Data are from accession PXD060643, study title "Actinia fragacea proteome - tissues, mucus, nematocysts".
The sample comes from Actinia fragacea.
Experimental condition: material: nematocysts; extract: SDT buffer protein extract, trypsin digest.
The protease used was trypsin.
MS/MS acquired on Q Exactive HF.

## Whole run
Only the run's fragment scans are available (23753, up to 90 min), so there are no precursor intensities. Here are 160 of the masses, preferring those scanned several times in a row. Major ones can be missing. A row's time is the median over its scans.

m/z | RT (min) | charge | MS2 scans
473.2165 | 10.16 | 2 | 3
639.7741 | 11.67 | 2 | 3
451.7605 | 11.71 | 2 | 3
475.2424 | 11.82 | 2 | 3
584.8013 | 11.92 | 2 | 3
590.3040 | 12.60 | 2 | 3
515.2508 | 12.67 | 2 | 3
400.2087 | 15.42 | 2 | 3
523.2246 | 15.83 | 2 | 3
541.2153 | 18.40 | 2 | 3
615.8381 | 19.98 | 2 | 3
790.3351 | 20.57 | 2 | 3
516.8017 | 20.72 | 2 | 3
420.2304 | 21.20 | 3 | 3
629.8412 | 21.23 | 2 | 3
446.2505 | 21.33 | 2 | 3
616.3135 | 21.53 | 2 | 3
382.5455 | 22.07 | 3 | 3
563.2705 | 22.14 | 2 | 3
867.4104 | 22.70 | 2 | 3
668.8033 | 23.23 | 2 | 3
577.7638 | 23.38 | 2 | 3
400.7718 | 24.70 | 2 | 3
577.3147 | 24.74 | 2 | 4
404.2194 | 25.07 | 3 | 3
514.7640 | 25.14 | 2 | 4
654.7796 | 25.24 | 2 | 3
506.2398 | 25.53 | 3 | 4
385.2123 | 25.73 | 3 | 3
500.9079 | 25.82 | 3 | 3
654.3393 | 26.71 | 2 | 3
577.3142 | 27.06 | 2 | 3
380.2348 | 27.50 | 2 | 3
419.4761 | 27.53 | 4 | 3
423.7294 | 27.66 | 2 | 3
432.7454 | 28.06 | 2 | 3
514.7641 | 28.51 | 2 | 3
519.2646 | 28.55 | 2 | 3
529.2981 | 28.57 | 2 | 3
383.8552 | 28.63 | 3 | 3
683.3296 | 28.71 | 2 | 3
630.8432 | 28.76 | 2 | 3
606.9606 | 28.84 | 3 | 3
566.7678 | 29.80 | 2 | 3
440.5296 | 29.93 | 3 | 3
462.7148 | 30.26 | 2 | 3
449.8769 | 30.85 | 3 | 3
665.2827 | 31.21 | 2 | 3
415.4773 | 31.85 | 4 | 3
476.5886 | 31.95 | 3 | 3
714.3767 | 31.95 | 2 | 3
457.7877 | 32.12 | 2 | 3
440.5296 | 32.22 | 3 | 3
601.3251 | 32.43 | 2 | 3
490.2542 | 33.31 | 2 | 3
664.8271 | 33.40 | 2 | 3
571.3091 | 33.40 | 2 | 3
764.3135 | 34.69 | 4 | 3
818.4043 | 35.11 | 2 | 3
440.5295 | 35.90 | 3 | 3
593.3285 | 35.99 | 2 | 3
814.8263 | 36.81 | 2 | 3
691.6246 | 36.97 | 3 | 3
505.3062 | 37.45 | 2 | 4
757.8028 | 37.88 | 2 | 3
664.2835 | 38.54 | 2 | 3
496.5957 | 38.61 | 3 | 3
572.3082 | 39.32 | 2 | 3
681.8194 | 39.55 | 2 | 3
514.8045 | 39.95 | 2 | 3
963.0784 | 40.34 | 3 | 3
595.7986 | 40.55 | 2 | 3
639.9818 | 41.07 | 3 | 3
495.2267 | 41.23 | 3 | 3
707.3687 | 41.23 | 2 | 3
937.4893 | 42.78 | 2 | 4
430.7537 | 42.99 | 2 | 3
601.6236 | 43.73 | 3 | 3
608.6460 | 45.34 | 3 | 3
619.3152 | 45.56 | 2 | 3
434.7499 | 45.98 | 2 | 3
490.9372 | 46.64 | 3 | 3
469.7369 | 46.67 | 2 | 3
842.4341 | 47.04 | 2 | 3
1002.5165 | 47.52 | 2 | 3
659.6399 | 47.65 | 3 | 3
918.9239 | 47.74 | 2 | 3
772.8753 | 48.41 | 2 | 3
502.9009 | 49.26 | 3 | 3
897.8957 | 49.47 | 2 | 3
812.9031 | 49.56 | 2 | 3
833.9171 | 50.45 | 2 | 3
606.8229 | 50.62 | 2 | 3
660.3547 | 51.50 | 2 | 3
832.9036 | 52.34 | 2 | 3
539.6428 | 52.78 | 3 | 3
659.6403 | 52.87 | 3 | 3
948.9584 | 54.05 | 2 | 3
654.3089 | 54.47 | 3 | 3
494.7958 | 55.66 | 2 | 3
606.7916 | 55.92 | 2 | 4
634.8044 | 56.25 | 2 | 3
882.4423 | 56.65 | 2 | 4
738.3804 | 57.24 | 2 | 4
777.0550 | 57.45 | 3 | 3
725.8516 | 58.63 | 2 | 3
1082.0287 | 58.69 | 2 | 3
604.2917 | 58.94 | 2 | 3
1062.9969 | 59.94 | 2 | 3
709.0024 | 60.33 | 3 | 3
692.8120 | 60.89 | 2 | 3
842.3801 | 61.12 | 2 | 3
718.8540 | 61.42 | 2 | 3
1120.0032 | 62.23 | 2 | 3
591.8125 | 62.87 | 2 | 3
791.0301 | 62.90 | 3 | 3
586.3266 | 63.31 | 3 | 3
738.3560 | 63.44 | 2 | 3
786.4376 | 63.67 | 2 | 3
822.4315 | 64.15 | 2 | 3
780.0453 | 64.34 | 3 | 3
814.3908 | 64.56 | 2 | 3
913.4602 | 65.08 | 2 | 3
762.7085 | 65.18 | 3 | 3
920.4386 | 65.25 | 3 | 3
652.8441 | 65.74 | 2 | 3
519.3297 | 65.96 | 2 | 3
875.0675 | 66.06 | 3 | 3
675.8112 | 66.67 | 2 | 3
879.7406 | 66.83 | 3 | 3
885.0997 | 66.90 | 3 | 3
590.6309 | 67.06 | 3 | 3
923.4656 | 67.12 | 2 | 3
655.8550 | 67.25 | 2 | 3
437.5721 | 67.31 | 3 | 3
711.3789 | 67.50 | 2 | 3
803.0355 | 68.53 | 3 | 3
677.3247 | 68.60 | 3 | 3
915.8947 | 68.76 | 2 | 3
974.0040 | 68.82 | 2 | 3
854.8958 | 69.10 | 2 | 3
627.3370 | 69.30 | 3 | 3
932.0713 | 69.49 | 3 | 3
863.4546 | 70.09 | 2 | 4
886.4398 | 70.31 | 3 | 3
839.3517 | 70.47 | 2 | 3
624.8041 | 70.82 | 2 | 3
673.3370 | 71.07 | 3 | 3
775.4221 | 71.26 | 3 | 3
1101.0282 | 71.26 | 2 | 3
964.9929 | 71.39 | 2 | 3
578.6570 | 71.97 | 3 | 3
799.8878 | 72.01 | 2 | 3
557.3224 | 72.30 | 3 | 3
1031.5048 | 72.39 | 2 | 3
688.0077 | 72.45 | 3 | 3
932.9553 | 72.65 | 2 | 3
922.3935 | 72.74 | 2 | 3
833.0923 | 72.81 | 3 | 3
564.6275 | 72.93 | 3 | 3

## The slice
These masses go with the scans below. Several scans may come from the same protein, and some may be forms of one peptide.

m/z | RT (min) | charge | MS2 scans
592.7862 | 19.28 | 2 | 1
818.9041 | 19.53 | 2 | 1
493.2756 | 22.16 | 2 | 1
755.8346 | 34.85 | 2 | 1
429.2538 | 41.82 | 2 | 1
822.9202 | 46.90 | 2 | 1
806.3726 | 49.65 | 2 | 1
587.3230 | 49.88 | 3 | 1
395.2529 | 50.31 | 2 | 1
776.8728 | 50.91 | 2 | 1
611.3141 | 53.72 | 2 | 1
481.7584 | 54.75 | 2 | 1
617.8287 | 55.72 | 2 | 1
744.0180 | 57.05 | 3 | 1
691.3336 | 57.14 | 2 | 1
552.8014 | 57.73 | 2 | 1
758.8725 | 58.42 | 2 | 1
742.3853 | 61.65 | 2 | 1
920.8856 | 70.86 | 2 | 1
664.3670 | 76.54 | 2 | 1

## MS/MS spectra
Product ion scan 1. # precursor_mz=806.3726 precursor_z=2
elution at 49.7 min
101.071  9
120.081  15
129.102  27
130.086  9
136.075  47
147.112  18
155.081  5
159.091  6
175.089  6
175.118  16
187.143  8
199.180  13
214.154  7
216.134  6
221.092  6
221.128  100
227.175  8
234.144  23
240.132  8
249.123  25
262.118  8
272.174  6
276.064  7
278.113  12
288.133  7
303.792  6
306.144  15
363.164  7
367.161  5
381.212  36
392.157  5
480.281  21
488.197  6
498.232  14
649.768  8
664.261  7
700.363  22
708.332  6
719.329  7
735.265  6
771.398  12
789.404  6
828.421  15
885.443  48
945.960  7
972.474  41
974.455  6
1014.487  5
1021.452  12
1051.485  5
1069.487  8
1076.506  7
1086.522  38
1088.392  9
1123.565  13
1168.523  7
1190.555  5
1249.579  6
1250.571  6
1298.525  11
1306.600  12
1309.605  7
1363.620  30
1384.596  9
Fragment annotation:
y1	147.11
y2	234.14
y3	381.21
y4	480.28
y6	700.36
y7	771.40
y8	828.42
y9	885.44
y10	972.47
y11	1086.52
y12	1249.58
y13	1306.60
y14	1363.62
b2	249.12
b3	306.14
b4	363.16
y1-H2O	129.10
y1-NH3	130.09
y2-H2O	216.13
y11-NH3	1069.49
b3-H2O	288.13
a2	221.13
GY internal	221.09
FGG internal	262.12
YN internal	278.11
GGYN internal	392.16
imm F	120.08
imm Y	136.08
Peptide candidates:
#1 TFGGYNSGGAGYVFSK - 0.99
Protein: Glycoprotein-N-acetylgalactosamine 3-beta-galactosyltransferase 1 (LOC116305555, A0A6P8IVP2, Actinia tenebrosa)

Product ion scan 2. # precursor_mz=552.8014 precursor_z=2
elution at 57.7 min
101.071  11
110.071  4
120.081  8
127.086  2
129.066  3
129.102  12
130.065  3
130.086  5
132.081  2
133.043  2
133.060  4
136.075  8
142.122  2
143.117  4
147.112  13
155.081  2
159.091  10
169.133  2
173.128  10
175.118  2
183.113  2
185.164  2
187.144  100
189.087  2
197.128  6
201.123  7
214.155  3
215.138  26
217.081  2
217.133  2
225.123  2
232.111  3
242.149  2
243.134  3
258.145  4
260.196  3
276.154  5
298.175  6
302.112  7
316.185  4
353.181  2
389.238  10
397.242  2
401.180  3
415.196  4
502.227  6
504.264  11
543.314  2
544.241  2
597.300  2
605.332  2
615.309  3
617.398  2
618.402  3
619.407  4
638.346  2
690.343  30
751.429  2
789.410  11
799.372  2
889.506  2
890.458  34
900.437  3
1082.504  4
Fragment annotation:
y1	147.11
y2	276.15
y3	389.24
y4	504.26
y5	690.34
y6	789.41
y7	890.46
b2	215.14
b3	316.19
y1-H2O	129.10
y1-NH3	130.09
y2-H2O	258.15
b2-H2O	197.13
b3-H2O	298.18
b4-H2O	397.24
a2	187.14
TV-CO internal	173.13
TV-H2O internal	183.11
TV internal	201.12
LE-H2O internal	225.12
LE internal	243.13
WD internal	302.11
VWD internal	401.18
WDL internal	415.20
TVWD internal	502.23
WDLE internal	544.24
imm W	159.09
Peptide candidates:
#1 TLTVWDLEK - 0.99
Protein: Coronin (LOC116296072, A0A6P8HU16, Actinia tenebrosa)

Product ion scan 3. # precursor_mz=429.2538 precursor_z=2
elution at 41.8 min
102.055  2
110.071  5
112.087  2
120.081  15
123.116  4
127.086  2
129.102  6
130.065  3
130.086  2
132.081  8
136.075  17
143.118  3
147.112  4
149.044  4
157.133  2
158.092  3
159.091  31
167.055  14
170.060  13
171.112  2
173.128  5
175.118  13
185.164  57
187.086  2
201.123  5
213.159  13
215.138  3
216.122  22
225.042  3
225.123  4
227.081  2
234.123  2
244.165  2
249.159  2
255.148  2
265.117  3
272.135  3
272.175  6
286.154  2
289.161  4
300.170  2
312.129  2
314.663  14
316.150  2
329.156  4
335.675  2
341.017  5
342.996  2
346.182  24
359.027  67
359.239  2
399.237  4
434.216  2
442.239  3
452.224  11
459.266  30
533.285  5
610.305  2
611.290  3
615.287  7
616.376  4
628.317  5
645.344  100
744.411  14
Fragment annotation:
y1	175.12
y2	289.16
y3	346.18
y4	459.27
y5	645.34
y6	744.41
b2	213.16
b3	399.24
y1-NH3	158.09
y2-NH3	272.14
y3-NH3	329.16
y4-NH3	442.24
y5-NH3	628.32
y5-NH3++	314.66
a2	185.16
LG-CO internal	143.12
LG internal	171.11
WL-CO internal	272.18
VW internal	286.15
WL internal	300.17
imm R-NH3	112.09
imm W	159.09
Peptide candidates:
#1 IVWLGNR - 0.99
Protein: Coronin (LOC116296072, A0A6P8HU16, Actinia tenebrosa)

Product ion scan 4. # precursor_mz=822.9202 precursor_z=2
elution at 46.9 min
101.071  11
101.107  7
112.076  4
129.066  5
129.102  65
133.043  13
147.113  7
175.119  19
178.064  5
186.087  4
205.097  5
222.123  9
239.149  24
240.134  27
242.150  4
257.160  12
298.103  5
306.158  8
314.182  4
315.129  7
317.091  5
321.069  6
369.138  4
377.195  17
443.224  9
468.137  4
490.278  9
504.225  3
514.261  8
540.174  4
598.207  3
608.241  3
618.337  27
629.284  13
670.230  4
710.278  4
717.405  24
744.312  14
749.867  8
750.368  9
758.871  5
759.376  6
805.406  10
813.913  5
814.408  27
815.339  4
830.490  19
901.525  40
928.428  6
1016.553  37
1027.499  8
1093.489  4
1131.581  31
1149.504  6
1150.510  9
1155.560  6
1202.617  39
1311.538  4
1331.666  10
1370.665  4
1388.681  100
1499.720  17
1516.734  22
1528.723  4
Fragment annotation:
y1	175.12
y2	306.16
y3	377.20
y4	490.28
y5	618.34
y6	717.41
y7	830.49
y8	901.53
y9	1016.55
y10	1131.58
y11	1202.62
y12	1331.67
y13	1388.68
y14	1516.73
y14++	758.87
b2	257.16
b3	314.18
b4	443.22
b5	514.26
b6	629.28
b7	744.31
b9	928.43
b10	1027.50
b11	1155.56
y13-H2O	1370.67
y14-NH3	1499.72
y14-H2O++	749.87
b2-H2O	239.15
b2-NH3	240.13
a1	101.11
precursor-H2O++	813.91
precursor-NH3++	814.41
QG internal	186.09
QI internal	242.15
QGE internal	315.13
imm Q	101.07
y14-H2O++ isotope	750.37
y14++ isotope	759.38
Peptide candidates:
#1 KQGEADDALVQIAMR - 0.99
Protein: 40S ribosomal protein S21 (LOC116293629, A0A6P8HPF4, Actinia tenebrosa)

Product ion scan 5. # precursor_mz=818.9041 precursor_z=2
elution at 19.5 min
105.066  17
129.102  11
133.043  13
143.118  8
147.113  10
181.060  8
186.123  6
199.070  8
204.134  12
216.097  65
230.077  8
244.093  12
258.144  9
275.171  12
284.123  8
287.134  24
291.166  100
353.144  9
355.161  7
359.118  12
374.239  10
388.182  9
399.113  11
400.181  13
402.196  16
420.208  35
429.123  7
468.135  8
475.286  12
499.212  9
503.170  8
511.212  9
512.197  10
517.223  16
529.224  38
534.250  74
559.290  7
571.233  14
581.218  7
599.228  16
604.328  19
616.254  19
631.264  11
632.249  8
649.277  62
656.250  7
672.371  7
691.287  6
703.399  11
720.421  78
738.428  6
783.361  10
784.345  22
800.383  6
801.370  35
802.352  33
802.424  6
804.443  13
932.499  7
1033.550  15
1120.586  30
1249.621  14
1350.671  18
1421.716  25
Fragment annotation:
y1	147.11
y2	275.17
y3	374.24
y4	475.29
y5	604.33
y6	703.40
y7	804.44
y8	932.50
y9	1033.55
y10	1120.59
y11	1249.62
y12	1350.67
y13	1421.72
b2	216.10
b3	287.13
b4	388.18
b5	517.22
y1-H2O	129.10
y2-NH3	258.14
b2-NH3	199.07
b5-H2O	499.21
Peptide candidates:
#1 SQATESTQTVETVQK - 0.99
Protein: Uncharacterized protein LOC116303835 (LOC116303835, A0A6P8ISU7, Actinia tenebrosa)

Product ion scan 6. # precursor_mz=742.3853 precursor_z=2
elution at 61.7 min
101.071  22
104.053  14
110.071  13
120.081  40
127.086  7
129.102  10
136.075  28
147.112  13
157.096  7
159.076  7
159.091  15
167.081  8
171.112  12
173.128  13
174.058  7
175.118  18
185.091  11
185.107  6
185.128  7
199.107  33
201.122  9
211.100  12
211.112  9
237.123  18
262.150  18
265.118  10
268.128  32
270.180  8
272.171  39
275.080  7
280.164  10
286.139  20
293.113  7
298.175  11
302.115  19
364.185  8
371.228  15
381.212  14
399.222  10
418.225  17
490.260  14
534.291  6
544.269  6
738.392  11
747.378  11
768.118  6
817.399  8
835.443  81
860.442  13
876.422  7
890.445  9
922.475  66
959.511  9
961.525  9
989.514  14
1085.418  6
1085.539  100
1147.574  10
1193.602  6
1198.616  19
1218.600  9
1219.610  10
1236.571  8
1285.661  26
Fragment annotation:
y1	175.12
y6	738.39
y7	835.44
y7++	418.23
y8	922.48
y9	1085.54
y10	1198.62
y11	1285.66
b2	199.11
b3	286.14
b4	399.22
b3-H2O	268.13
b4-H2O	381.21
b5-H2O	544.27
a2	171.11
a4	371.23
VG-CO internal	129.10
VG internal	157.10
PS-H2O internal	167.08
SI-CO internal	173.13
PS internal	185.09
SI internal	201.12
PSI-H2O internal	280.16
PSI internal	298.18
SIY internal	364.19
imm F	120.08
imm Y	136.08
Peptide candidates:
#1 TPSIYSPPFYVGR - 0.99
Protein: TNF receptor-associated factor 3-like (LOC116308925, A0A6P8J6B2, Actinia tenebrosa)

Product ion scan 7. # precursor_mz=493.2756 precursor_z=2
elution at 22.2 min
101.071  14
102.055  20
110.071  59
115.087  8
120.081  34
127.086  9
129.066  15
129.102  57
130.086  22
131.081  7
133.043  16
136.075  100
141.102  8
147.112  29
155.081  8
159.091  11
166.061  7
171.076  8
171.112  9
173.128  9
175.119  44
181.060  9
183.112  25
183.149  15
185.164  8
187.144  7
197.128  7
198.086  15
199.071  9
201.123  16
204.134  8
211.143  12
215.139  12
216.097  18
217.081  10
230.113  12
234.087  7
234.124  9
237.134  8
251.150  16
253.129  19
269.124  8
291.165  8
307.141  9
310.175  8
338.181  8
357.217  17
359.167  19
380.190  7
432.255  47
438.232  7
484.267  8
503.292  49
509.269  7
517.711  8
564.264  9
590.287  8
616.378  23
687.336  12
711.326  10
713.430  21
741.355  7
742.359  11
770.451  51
Fragment annotation:
y1	175.12
y4	432.26
y5	503.29
y6	616.38
y7	713.43
y7++	357.22
y8	770.45
b2	216.10
b2-H2O	198.09
b2-NH3	199.07
precursor-H2O++	484.27
AGT internal	230.11
NGP internal	269.12
Peptide candidates:
#1 TNGPLAGTVR - 0.99
Protein: Uncharacterized protein LOC116298460 isoform X2 (LOC116298460, A0A6P8IBF8, Actinia tenebrosa)

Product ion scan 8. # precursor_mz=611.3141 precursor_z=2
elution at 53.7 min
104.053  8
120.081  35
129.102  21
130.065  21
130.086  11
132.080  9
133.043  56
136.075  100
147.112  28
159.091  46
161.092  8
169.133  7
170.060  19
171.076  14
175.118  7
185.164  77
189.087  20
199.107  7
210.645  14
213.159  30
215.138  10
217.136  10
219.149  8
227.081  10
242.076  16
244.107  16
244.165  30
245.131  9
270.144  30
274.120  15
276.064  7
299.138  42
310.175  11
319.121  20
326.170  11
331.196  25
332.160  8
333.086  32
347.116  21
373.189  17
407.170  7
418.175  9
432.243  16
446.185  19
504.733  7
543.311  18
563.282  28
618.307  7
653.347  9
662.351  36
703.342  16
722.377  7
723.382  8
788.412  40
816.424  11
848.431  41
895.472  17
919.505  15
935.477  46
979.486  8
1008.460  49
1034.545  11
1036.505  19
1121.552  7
Fragment annotation:
y1	147.11
y2	244.17
y3	331.20
y4	432.24
y5	563.28
y6	662.35
y7	848.43
y8	1008.46
y8++	504.73
y9	1121.55
b2	213.16
b3	373.19
y1-H2O	129.10
y1-NH3	130.09
a2	185.16
VMT internal	332.16
C[Carbamidomethyl]WV internal	446.19
imm M	104.05
imm C(cam)	133.04
imm W	159.09
Peptide candidates:
#1 VLC[Carbamidomethyl]WVMTSPK selected as M+1 - 0.99
Protein: Glycoprotein-N-acetylgalactosamine 3-beta-galactosyltransferase 1 (LOC116305555, A0A6P8IVP2, Actinia tenebrosa)

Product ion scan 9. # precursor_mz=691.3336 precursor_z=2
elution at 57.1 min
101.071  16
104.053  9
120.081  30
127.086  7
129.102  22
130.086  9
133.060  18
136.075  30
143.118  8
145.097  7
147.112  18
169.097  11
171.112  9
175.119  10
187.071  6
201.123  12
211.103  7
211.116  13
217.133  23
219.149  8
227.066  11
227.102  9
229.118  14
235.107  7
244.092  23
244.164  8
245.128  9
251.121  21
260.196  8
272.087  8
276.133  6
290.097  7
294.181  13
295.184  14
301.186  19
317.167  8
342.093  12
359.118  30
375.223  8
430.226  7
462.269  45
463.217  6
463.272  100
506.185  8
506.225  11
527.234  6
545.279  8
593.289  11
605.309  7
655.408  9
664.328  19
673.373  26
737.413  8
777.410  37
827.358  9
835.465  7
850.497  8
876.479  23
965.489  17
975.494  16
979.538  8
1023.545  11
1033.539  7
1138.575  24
Fragment annotation:
y1	147.11
y2	244.16
y3	301.19
y4	430.23
y5	593.29
y6	664.33
y7	777.41
y8	876.48
y9	1023.55
y10	1138.58
b2	244.09
b3	359.12
b4	506.19
y1-H2O	129.10
y1-NH3	130.09
b2-NH3	227.07
b3-NH3	342.09
imm Q	101.07
imm F	120.08
imm Y	136.08
Peptide candidates:
#1 DQDFVLAYEGPK - 0.99
Protein: Fibronectin type-III domain-containing protein 3A-like (LOC116297144, A0A6P8I0V7, Actinia tenebrosa)

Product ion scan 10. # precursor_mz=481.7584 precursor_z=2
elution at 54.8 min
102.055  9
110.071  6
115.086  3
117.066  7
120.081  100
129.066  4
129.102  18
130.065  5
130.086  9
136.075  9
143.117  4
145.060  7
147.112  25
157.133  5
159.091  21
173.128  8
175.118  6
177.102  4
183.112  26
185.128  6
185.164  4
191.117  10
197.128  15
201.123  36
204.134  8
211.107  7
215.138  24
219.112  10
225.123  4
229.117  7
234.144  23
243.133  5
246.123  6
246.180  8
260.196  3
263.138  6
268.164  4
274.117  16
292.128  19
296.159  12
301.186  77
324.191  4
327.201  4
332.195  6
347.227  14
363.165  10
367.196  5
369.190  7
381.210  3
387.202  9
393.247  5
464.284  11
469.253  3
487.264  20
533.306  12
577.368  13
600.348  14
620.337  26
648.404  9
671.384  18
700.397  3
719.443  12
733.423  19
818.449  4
Fragment annotation:
y1	147.11
y2	204.13
y3	301.19
y4	487.26
y5	600.35
y6	671.38
y7	818.45
b2	145.06
b3	292.13
b4	363.17
y1-H2O	129.10
y1-NH3	130.09
y4-H2O	469.25
b3-H2O	274.12
a2	117.07
AI-CO internal	157.13
AI internal	185.13
FA-CO internal	191.12
FA internal	219.11
FAI internal	332.20
imm F	120.08
imm W	159.09
Peptide candidates:
#1 SGFAIWPGK - 0.99
Protein: Uncharacterized protein LOC116297563 (LOC116297563, A0A6P8HZ64, Actinia tenebrosa)

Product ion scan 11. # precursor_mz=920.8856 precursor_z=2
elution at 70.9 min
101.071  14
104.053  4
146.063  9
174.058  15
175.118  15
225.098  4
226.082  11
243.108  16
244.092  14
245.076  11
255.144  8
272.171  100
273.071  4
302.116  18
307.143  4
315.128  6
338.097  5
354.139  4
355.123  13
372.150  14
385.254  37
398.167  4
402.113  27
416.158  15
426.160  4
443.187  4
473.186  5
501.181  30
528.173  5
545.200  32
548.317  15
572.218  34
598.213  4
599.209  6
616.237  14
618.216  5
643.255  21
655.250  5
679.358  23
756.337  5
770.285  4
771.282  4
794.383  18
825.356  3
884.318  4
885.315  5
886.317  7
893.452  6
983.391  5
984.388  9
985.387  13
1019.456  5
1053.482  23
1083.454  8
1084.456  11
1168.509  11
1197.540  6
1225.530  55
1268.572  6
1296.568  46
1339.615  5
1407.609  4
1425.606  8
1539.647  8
Fragment annotation:
y1	175.12
y2	272.17
y3	385.25
y4	548.32
y5	679.36
y6	794.38
y7	893.45
y8	1053.48
y9	1168.51
y10	1225.53
y11	1296.57
y12	1425.61
y13	1539.65
b1	174.06
b2	302.12
b3	416.16
b4	545.20
b5	616.24
y2-NH3	255.14
y12-H2O	1407.61
y14-H2O++	825.36
b4-NH3	528.17
b5-NH3	599.21
b6-H2O	655.25
a1	146.06
NE-H2O internal	226.08
QN internal	243.11
NE internal	244.09
NEA internal	315.13
QNE-H2O internal	354.14
QNE internal	372.15
QNEA internal	443.19
imm Q	101.07
imm M	104.05
Peptide candidates:
#1 [Acetyl]-MQNEAGDC[Carbamidomethyl]VDMYIPR - 0.99
Protein: 40S ribosomal protein S21 (LOC116293629, A0A6P8HPF4, Actinia tenebrosa)

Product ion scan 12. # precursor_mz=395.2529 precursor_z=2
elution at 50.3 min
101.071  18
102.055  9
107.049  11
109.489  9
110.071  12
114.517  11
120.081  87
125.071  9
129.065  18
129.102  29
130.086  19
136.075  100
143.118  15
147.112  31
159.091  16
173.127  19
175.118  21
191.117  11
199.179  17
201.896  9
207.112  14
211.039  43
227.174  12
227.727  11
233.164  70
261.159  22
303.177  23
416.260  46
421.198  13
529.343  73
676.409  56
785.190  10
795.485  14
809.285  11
Fragment annotation:
y1	175.12
y3	303.18
y4	416.26
y5	529.34
y6	676.41
b2	261.16
a2	233.16
AG-CO internal	101.07
AG internal	129.07
LL-CO internal	199.18
LL internal	227.17
imm F	120.08
Peptide candidates:
#1 IFLLAGR - 0.99
Protein: Tubby-like protein (LOC116301038, A0A6P8IGP4, Actinia tenebrosa)

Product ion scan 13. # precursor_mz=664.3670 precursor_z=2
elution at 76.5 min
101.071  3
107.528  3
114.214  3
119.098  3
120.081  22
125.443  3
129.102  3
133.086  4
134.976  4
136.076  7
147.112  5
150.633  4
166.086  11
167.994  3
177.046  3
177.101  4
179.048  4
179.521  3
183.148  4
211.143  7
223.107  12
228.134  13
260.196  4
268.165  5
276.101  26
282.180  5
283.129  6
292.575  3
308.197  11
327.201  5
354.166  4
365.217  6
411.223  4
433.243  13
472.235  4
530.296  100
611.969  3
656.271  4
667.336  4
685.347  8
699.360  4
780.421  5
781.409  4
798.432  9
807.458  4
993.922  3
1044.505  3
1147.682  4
Fragment annotation:
y1	166.09
y2	223.11
y4	433.24
y5	530.30
b2	228.13
b3	327.20
b7	685.35
b8	798.43
b7-H2O	667.34
b8-H2O	780.42
b8-NH3	781.41
LP-CO internal	183.15
LP internal	211.14
GLP internal	268.17
LPP internal	308.20
GLPP internal	365.22
imm F	120.08
Peptide candidates:
#1 INVETAGLPPLGF - 0.99
Protein: TNF receptor-associated factor 3-like (LOC116308925, A0A6P8J6B2, Actinia tenebrosa)

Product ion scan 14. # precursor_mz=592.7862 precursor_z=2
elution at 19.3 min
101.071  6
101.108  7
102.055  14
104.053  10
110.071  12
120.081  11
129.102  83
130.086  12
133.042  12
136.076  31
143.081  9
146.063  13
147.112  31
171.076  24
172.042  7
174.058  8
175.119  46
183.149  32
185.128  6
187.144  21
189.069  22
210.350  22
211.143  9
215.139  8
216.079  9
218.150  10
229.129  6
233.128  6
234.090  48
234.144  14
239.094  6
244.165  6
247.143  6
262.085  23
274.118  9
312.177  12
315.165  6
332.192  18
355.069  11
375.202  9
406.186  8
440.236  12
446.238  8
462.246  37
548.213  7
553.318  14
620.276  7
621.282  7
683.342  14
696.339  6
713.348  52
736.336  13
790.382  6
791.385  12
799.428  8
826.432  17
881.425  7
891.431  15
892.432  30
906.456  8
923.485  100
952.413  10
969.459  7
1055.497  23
Fragment annotation:
y1	175.12
y2	312.18
y3	440.24
y4	553.32
y5	713.35
y6	826.43
y7	923.49
y7++	462.25
b2	262.09
y7-NH3	906.46
a1	133.04
a2	234.09
imm Q	101.07
imm H	110.07
Peptide candidates:
#1 C[Carbamidomethyl]TPIC[Carbamidomethyl]LQHR - 0.99
Protein: Formin-like protein 5 isoform X1 (LOC116293470, A0A6P8HNY8, Actinia tenebrosa)

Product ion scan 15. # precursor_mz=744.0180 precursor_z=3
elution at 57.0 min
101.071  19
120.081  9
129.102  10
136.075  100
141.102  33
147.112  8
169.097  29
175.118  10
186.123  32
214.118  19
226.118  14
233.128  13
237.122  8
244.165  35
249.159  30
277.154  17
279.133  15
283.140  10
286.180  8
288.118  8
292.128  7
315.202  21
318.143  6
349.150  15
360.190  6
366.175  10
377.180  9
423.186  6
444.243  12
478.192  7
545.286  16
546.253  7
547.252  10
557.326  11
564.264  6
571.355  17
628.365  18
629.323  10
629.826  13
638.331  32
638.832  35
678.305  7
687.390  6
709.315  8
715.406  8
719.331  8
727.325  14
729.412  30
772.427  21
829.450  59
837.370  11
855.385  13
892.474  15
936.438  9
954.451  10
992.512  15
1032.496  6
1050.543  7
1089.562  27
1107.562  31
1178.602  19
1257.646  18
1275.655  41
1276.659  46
Fragment annotation:
y1	175.12
y5	571.36
y5++	286.18
y7	715.41
y8	772.43
y9	829.45
y10	992.51
y11	1089.56
y11++	545.29
b2	214.12
b3	377.18
b6	719.33
a2	186.12
PYG internal	318.14
imm Y	136.08
Peptide candidates:
#1 NVYLDNYGSDPYGGGSPIVSR - 0.99
Protein: Uncharacterized protein LOC116296003 (LOC116296003, A0A6P8I4J0, Actinia tenebrosa)
Looks chimeric with: LYTEGYQVPAGGTYTAIEAPK (3+), giving y1 147.11, y2 244.17, b2 277.15, y3 315.20, y4 444.24, y5 557.33, b5 564.26, y6 628.37, b6 727.33, y7 729.41, b7 855.39, y8 892.47, b8 954.45, y10 1050.54, y11 1107.56, y12 1178.60, y13 1275.66

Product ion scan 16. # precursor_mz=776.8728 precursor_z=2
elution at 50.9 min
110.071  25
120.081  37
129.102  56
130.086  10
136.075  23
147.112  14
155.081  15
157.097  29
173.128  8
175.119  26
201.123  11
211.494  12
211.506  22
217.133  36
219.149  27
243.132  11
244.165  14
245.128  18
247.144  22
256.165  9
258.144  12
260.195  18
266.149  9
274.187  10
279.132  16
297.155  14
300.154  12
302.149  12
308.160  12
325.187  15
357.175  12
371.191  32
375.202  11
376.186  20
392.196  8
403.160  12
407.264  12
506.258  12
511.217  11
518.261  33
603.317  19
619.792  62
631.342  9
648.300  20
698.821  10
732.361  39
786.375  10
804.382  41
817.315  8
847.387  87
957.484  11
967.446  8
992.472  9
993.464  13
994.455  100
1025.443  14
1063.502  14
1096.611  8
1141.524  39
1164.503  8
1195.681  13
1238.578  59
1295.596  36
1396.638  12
Fragment annotation: nothing assigned
Peptide candidates: unidentified

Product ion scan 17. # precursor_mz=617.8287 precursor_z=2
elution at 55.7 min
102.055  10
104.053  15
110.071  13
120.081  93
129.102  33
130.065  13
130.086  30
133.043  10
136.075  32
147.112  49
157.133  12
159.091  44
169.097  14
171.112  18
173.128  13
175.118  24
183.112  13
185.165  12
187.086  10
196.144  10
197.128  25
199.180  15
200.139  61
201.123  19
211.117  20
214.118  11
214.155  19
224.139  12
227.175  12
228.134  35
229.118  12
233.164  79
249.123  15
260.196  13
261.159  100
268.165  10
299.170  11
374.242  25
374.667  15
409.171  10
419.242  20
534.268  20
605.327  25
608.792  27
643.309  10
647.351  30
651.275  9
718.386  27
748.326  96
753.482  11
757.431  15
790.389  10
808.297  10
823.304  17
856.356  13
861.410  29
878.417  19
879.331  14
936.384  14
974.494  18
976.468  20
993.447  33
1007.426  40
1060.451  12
Fragment annotation:
y1	147.11
y6	651.28
y7	748.33
y7++	374.67
y8	861.41
y9	974.49
b2	261.16
b3	374.24
y1-H2O	129.10
y1-NH3	130.09
a2	233.16
imm F	120.08
imm C(cam)	133.04
Peptide candidates:
#1 FLILPTDC[Carbamidomethyl]AGK - 0.99
Protein: Trafficking protein particle complex subunit 9-like (LOC116290085, A0A6P8HK06, Actinia tenebrosa)
Looks chimeric with: QLDC[Carbamidomethyl]ALDLMR (2+), giving y1 175.12, y3 419.24, y4 534.27, y5 647.35, y6 718.39, y7 878.42, y8 993.45

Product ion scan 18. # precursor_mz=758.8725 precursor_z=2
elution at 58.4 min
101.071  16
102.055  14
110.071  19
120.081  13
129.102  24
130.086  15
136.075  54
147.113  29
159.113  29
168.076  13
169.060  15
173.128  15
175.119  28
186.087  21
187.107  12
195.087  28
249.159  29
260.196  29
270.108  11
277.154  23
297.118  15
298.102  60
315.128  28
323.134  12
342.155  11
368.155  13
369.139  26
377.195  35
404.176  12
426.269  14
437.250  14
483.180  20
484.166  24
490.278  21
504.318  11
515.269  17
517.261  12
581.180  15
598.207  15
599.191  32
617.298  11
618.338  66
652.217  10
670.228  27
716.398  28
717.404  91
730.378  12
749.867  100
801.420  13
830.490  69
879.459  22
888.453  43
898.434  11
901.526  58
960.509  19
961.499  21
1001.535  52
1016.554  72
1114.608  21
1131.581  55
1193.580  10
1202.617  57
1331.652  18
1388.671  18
Relative to scan 4, the neutral mass is about 128.10 Da lighter. The peaks in common include that scan's y6, y7, y8, y9, y10, y11, y12 and y13. Moved by the same mass: that scan's b3 to 186.09 (b2 here), b4 to 315.13 (b3 here).
Fragment annotation:
y1	175.12
y3	377.20
y4	490.28
y5	618.34
y6	717.40
y7	830.49
y8	901.53
y9	1016.55
y10	1131.58
y11	1202.62
y12	1331.65
y13	1388.67
b2	186.09
b3	315.13
b2-H2O	168.08
b2-NH3	169.06
b3-H2O	297.12
b3-NH3	298.10
b4-H2O	368.16
b4-NH3	369.14
b5-H2O	483.18
b5-NH3	484.17
b6-H2O	598.21
b6-NH3	599.19
b7-NH3	670.23
b12-H2O	1193.58
a1	101.07
precursor-H2O++	749.87
imm E	102.06
Peptide candidates:
#1 QGEADDALVQIAMR - 0.99
Protein: 40S ribosomal protein S21 (LOC116293629, A0A6P8HPF4, Actinia tenebrosa)

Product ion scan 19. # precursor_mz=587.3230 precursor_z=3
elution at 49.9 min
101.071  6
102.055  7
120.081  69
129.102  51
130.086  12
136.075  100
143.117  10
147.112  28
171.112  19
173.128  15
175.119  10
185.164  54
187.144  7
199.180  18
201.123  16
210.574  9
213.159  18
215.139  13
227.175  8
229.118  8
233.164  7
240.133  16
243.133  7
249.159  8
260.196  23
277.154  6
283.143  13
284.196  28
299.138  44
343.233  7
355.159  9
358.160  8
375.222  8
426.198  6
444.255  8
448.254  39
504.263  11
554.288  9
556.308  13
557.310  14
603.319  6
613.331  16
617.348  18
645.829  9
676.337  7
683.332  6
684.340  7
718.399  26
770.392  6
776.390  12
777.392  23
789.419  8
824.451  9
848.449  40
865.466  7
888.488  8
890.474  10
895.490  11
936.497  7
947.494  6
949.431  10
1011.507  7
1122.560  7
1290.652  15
Fragment annotation:
y1	147.11
y2	260.20
y3	375.22
y4	504.26
y5	617.35
y6	718.40
y7	865.47
y8	936.50
y10	1122.56
y12	1290.65
y12++	645.83
b2	213.16
b8	824.45
b9	895.49
b9++	448.25
y1-H2O	129.10
y1-NH3	130.09
y7-NH3	848.45
a2	185.16
PAGE internal	355.16
LED internal	358.16
PAGEA internal	426.20
imm E	102.06
imm F	120.08
Peptide candidates:
#1 VIEKPAGEAFTLEDIK - 0.99
Protein: Alanine--glyoxylate aminotransferase (LOC116300507, A0A6P8ICF4, Actinia tenebrosa)

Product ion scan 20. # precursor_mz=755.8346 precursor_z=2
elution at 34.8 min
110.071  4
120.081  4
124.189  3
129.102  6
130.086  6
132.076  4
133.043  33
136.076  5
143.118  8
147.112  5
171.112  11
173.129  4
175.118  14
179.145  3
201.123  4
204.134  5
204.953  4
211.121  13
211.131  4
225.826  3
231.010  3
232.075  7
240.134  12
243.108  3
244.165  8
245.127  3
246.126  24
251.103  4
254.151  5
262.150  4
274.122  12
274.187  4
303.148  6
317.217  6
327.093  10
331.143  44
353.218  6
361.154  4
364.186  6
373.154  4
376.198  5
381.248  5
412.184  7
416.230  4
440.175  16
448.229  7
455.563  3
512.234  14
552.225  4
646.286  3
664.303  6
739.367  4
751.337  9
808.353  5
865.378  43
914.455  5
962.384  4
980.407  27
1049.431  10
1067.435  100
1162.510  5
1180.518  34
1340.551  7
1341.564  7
Fragment annotation:
y1	175.12
y2	262.15
y3	448.23
y5	664.30
y6	751.34
y7	808.35
y8	865.38
y9	980.41
y10	1067.44
y11	1180.52
y12	1340.55
b2	171.11
b3	331.14
b6	646.29
y10-H2O	1049.43
y11-H2O	1162.51
a2	143.12
a3	303.15
LS-CO internal	173.13
LS internal	201.12
AC[Carbamidomethyl] internal	232.08
C[Carbamidomethyl]L-CO internal	246.13
C[Carbamidomethyl]L internal	274.12
C[Carbamidomethyl]LS internal	361.15
imm C(cam)	133.04
y12 isotope	1341.56
Peptide candidates:
#1 VAC[Carbamidomethyl]LSDGGSSEWSR - 0.99
Protein: Fibronectin type-III domain-containing protein 3A-like (LOC116297144, A0A6P8I0V7, Actinia tenebrosa)

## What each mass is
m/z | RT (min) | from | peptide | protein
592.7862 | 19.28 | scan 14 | C[Carbamidomethyl]TPIC[Carbamidomethyl]LQHR | Formin-like protein 5 isoform X1 (A0A6P8HNY8)
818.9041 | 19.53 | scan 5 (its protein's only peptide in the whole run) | SQATESTQTVETVQK | Uncharacterized protein LOC116303835 (A0A6P8ISU7) (rests on one peptide)
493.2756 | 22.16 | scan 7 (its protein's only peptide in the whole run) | TNGPLAGTVR | Uncharacterized protein LOC116298460 isoform X2 (A0A6P8IBF8) (rests on one peptide)
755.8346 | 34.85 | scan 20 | VAC[Carbamidomethyl]LSDGGSSEWSR | Fibronectin type-III domain-containing protein 3A-like (A0A6P8I0V7)
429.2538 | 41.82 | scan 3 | IVWLGNR | Coronin (A0A6P8HU16)
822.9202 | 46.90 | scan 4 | KQGEADDALVQIAMR | 40S ribosomal protein S21 (A0A6P8HPF4)
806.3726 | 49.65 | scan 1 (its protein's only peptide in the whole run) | TFGGYNSGGAGYVFSK | Glycoprotein-N-acetylgalactosamine 3-beta-galactosyltransferase 1 (A0A6P8IVP2) (rests on one peptide)
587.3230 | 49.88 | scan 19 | VIEKPAGEAFTLEDIK | Alanine--glyoxylate aminotransferase (A0A6P8ICF4)
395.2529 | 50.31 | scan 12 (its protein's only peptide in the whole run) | IFLLAGR | Tubby-like protein (A0A6P8IGP4) (rests on one peptide)
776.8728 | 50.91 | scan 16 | unknown | -
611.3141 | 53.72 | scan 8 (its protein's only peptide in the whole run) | VLC[Carbamidomethyl]WVMTSPK selected as M+1 | Glycoprotein-N-acetylgalactosamine 3-beta-galactosyltransferase 1 (A0A6P8IVP2) (rests on one peptide)
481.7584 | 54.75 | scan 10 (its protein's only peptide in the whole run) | SGFAIWPGK | Uncharacterized protein LOC116297563 (A0A6P8HZ64) (rests on one peptide)
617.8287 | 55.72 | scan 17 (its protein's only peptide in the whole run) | FLILPTDC[Carbamidomethyl]AGK | Trafficking protein particle complex subunit 9-like (A0A6P8HK06) (rests on one peptide)
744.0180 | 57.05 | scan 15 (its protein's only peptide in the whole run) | NVYLDNYGSDPYGGGSPIVSR | Uncharacterized protein LOC116296003 (A0A6P8I4J0) (rests on one peptide)
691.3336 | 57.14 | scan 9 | DQDFVLAYEGPK | Fibronectin type-III domain-containing protein 3A-like (A0A6P8I0V7)
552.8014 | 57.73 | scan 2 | TLTVWDLEK | Coronin (A0A6P8HU16)
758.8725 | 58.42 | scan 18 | QGEADDALVQIAMR | 40S ribosomal protein S21 (A0A6P8HPF4)
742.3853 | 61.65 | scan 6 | TPSIYSPPFYVGR | TNF receptor-associated factor 3-like (A0A6P8J6B2)
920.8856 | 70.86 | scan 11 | [Acetyl]-MQNEAGDC[Carbamidomethyl]VDMYIPR | 40S ribosomal protein S21 (A0A6P8HPF4)
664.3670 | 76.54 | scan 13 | INVETAGLPPLGF | TNF receptor-associated factor 3-like (A0A6P8J6B2)

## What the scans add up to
- Scans 1 and 8: 2 peptides of Glycoprotein-N-acetylgalactosamine 3-beta-galactosyltransferase 1 (LOC116305555, A0A6P8IVP2, Actinia tenebrosa). These scans cover residues 103-112 and 214-229 of its 349 residues.
- Scans 2 and 3: 2 peptides of Coronin (LOC116296072, A0A6P8HU16, Actinia tenebrosa). These scans cover residues 153-161 and 221-227 of its 926 residues.
- Scans 4, 11 and 18: 3 peptides of 40S ribosomal protein S21 (LOC116293629, A0A6P8HPF4, Actinia tenebrosa). These scans cover residues 1-15 and 60-74 of its 84 residues.
- Scans 6 and 13: 2 peptides of TNF receptor-associated factor 3-like (LOC116308925, A0A6P8J6B2, Actinia tenebrosa). These scans cover residues 378-390 and 498-510 of its 510 residues.
- Scans 9 and 20: 2 peptides of Fibronectin type-III domain-containing protein 3A-like (LOC116297144, A0A6P8I0V7, Actinia tenebrosa). These scans cover residues 541-554 and 1001-1012 of its 1124 residues.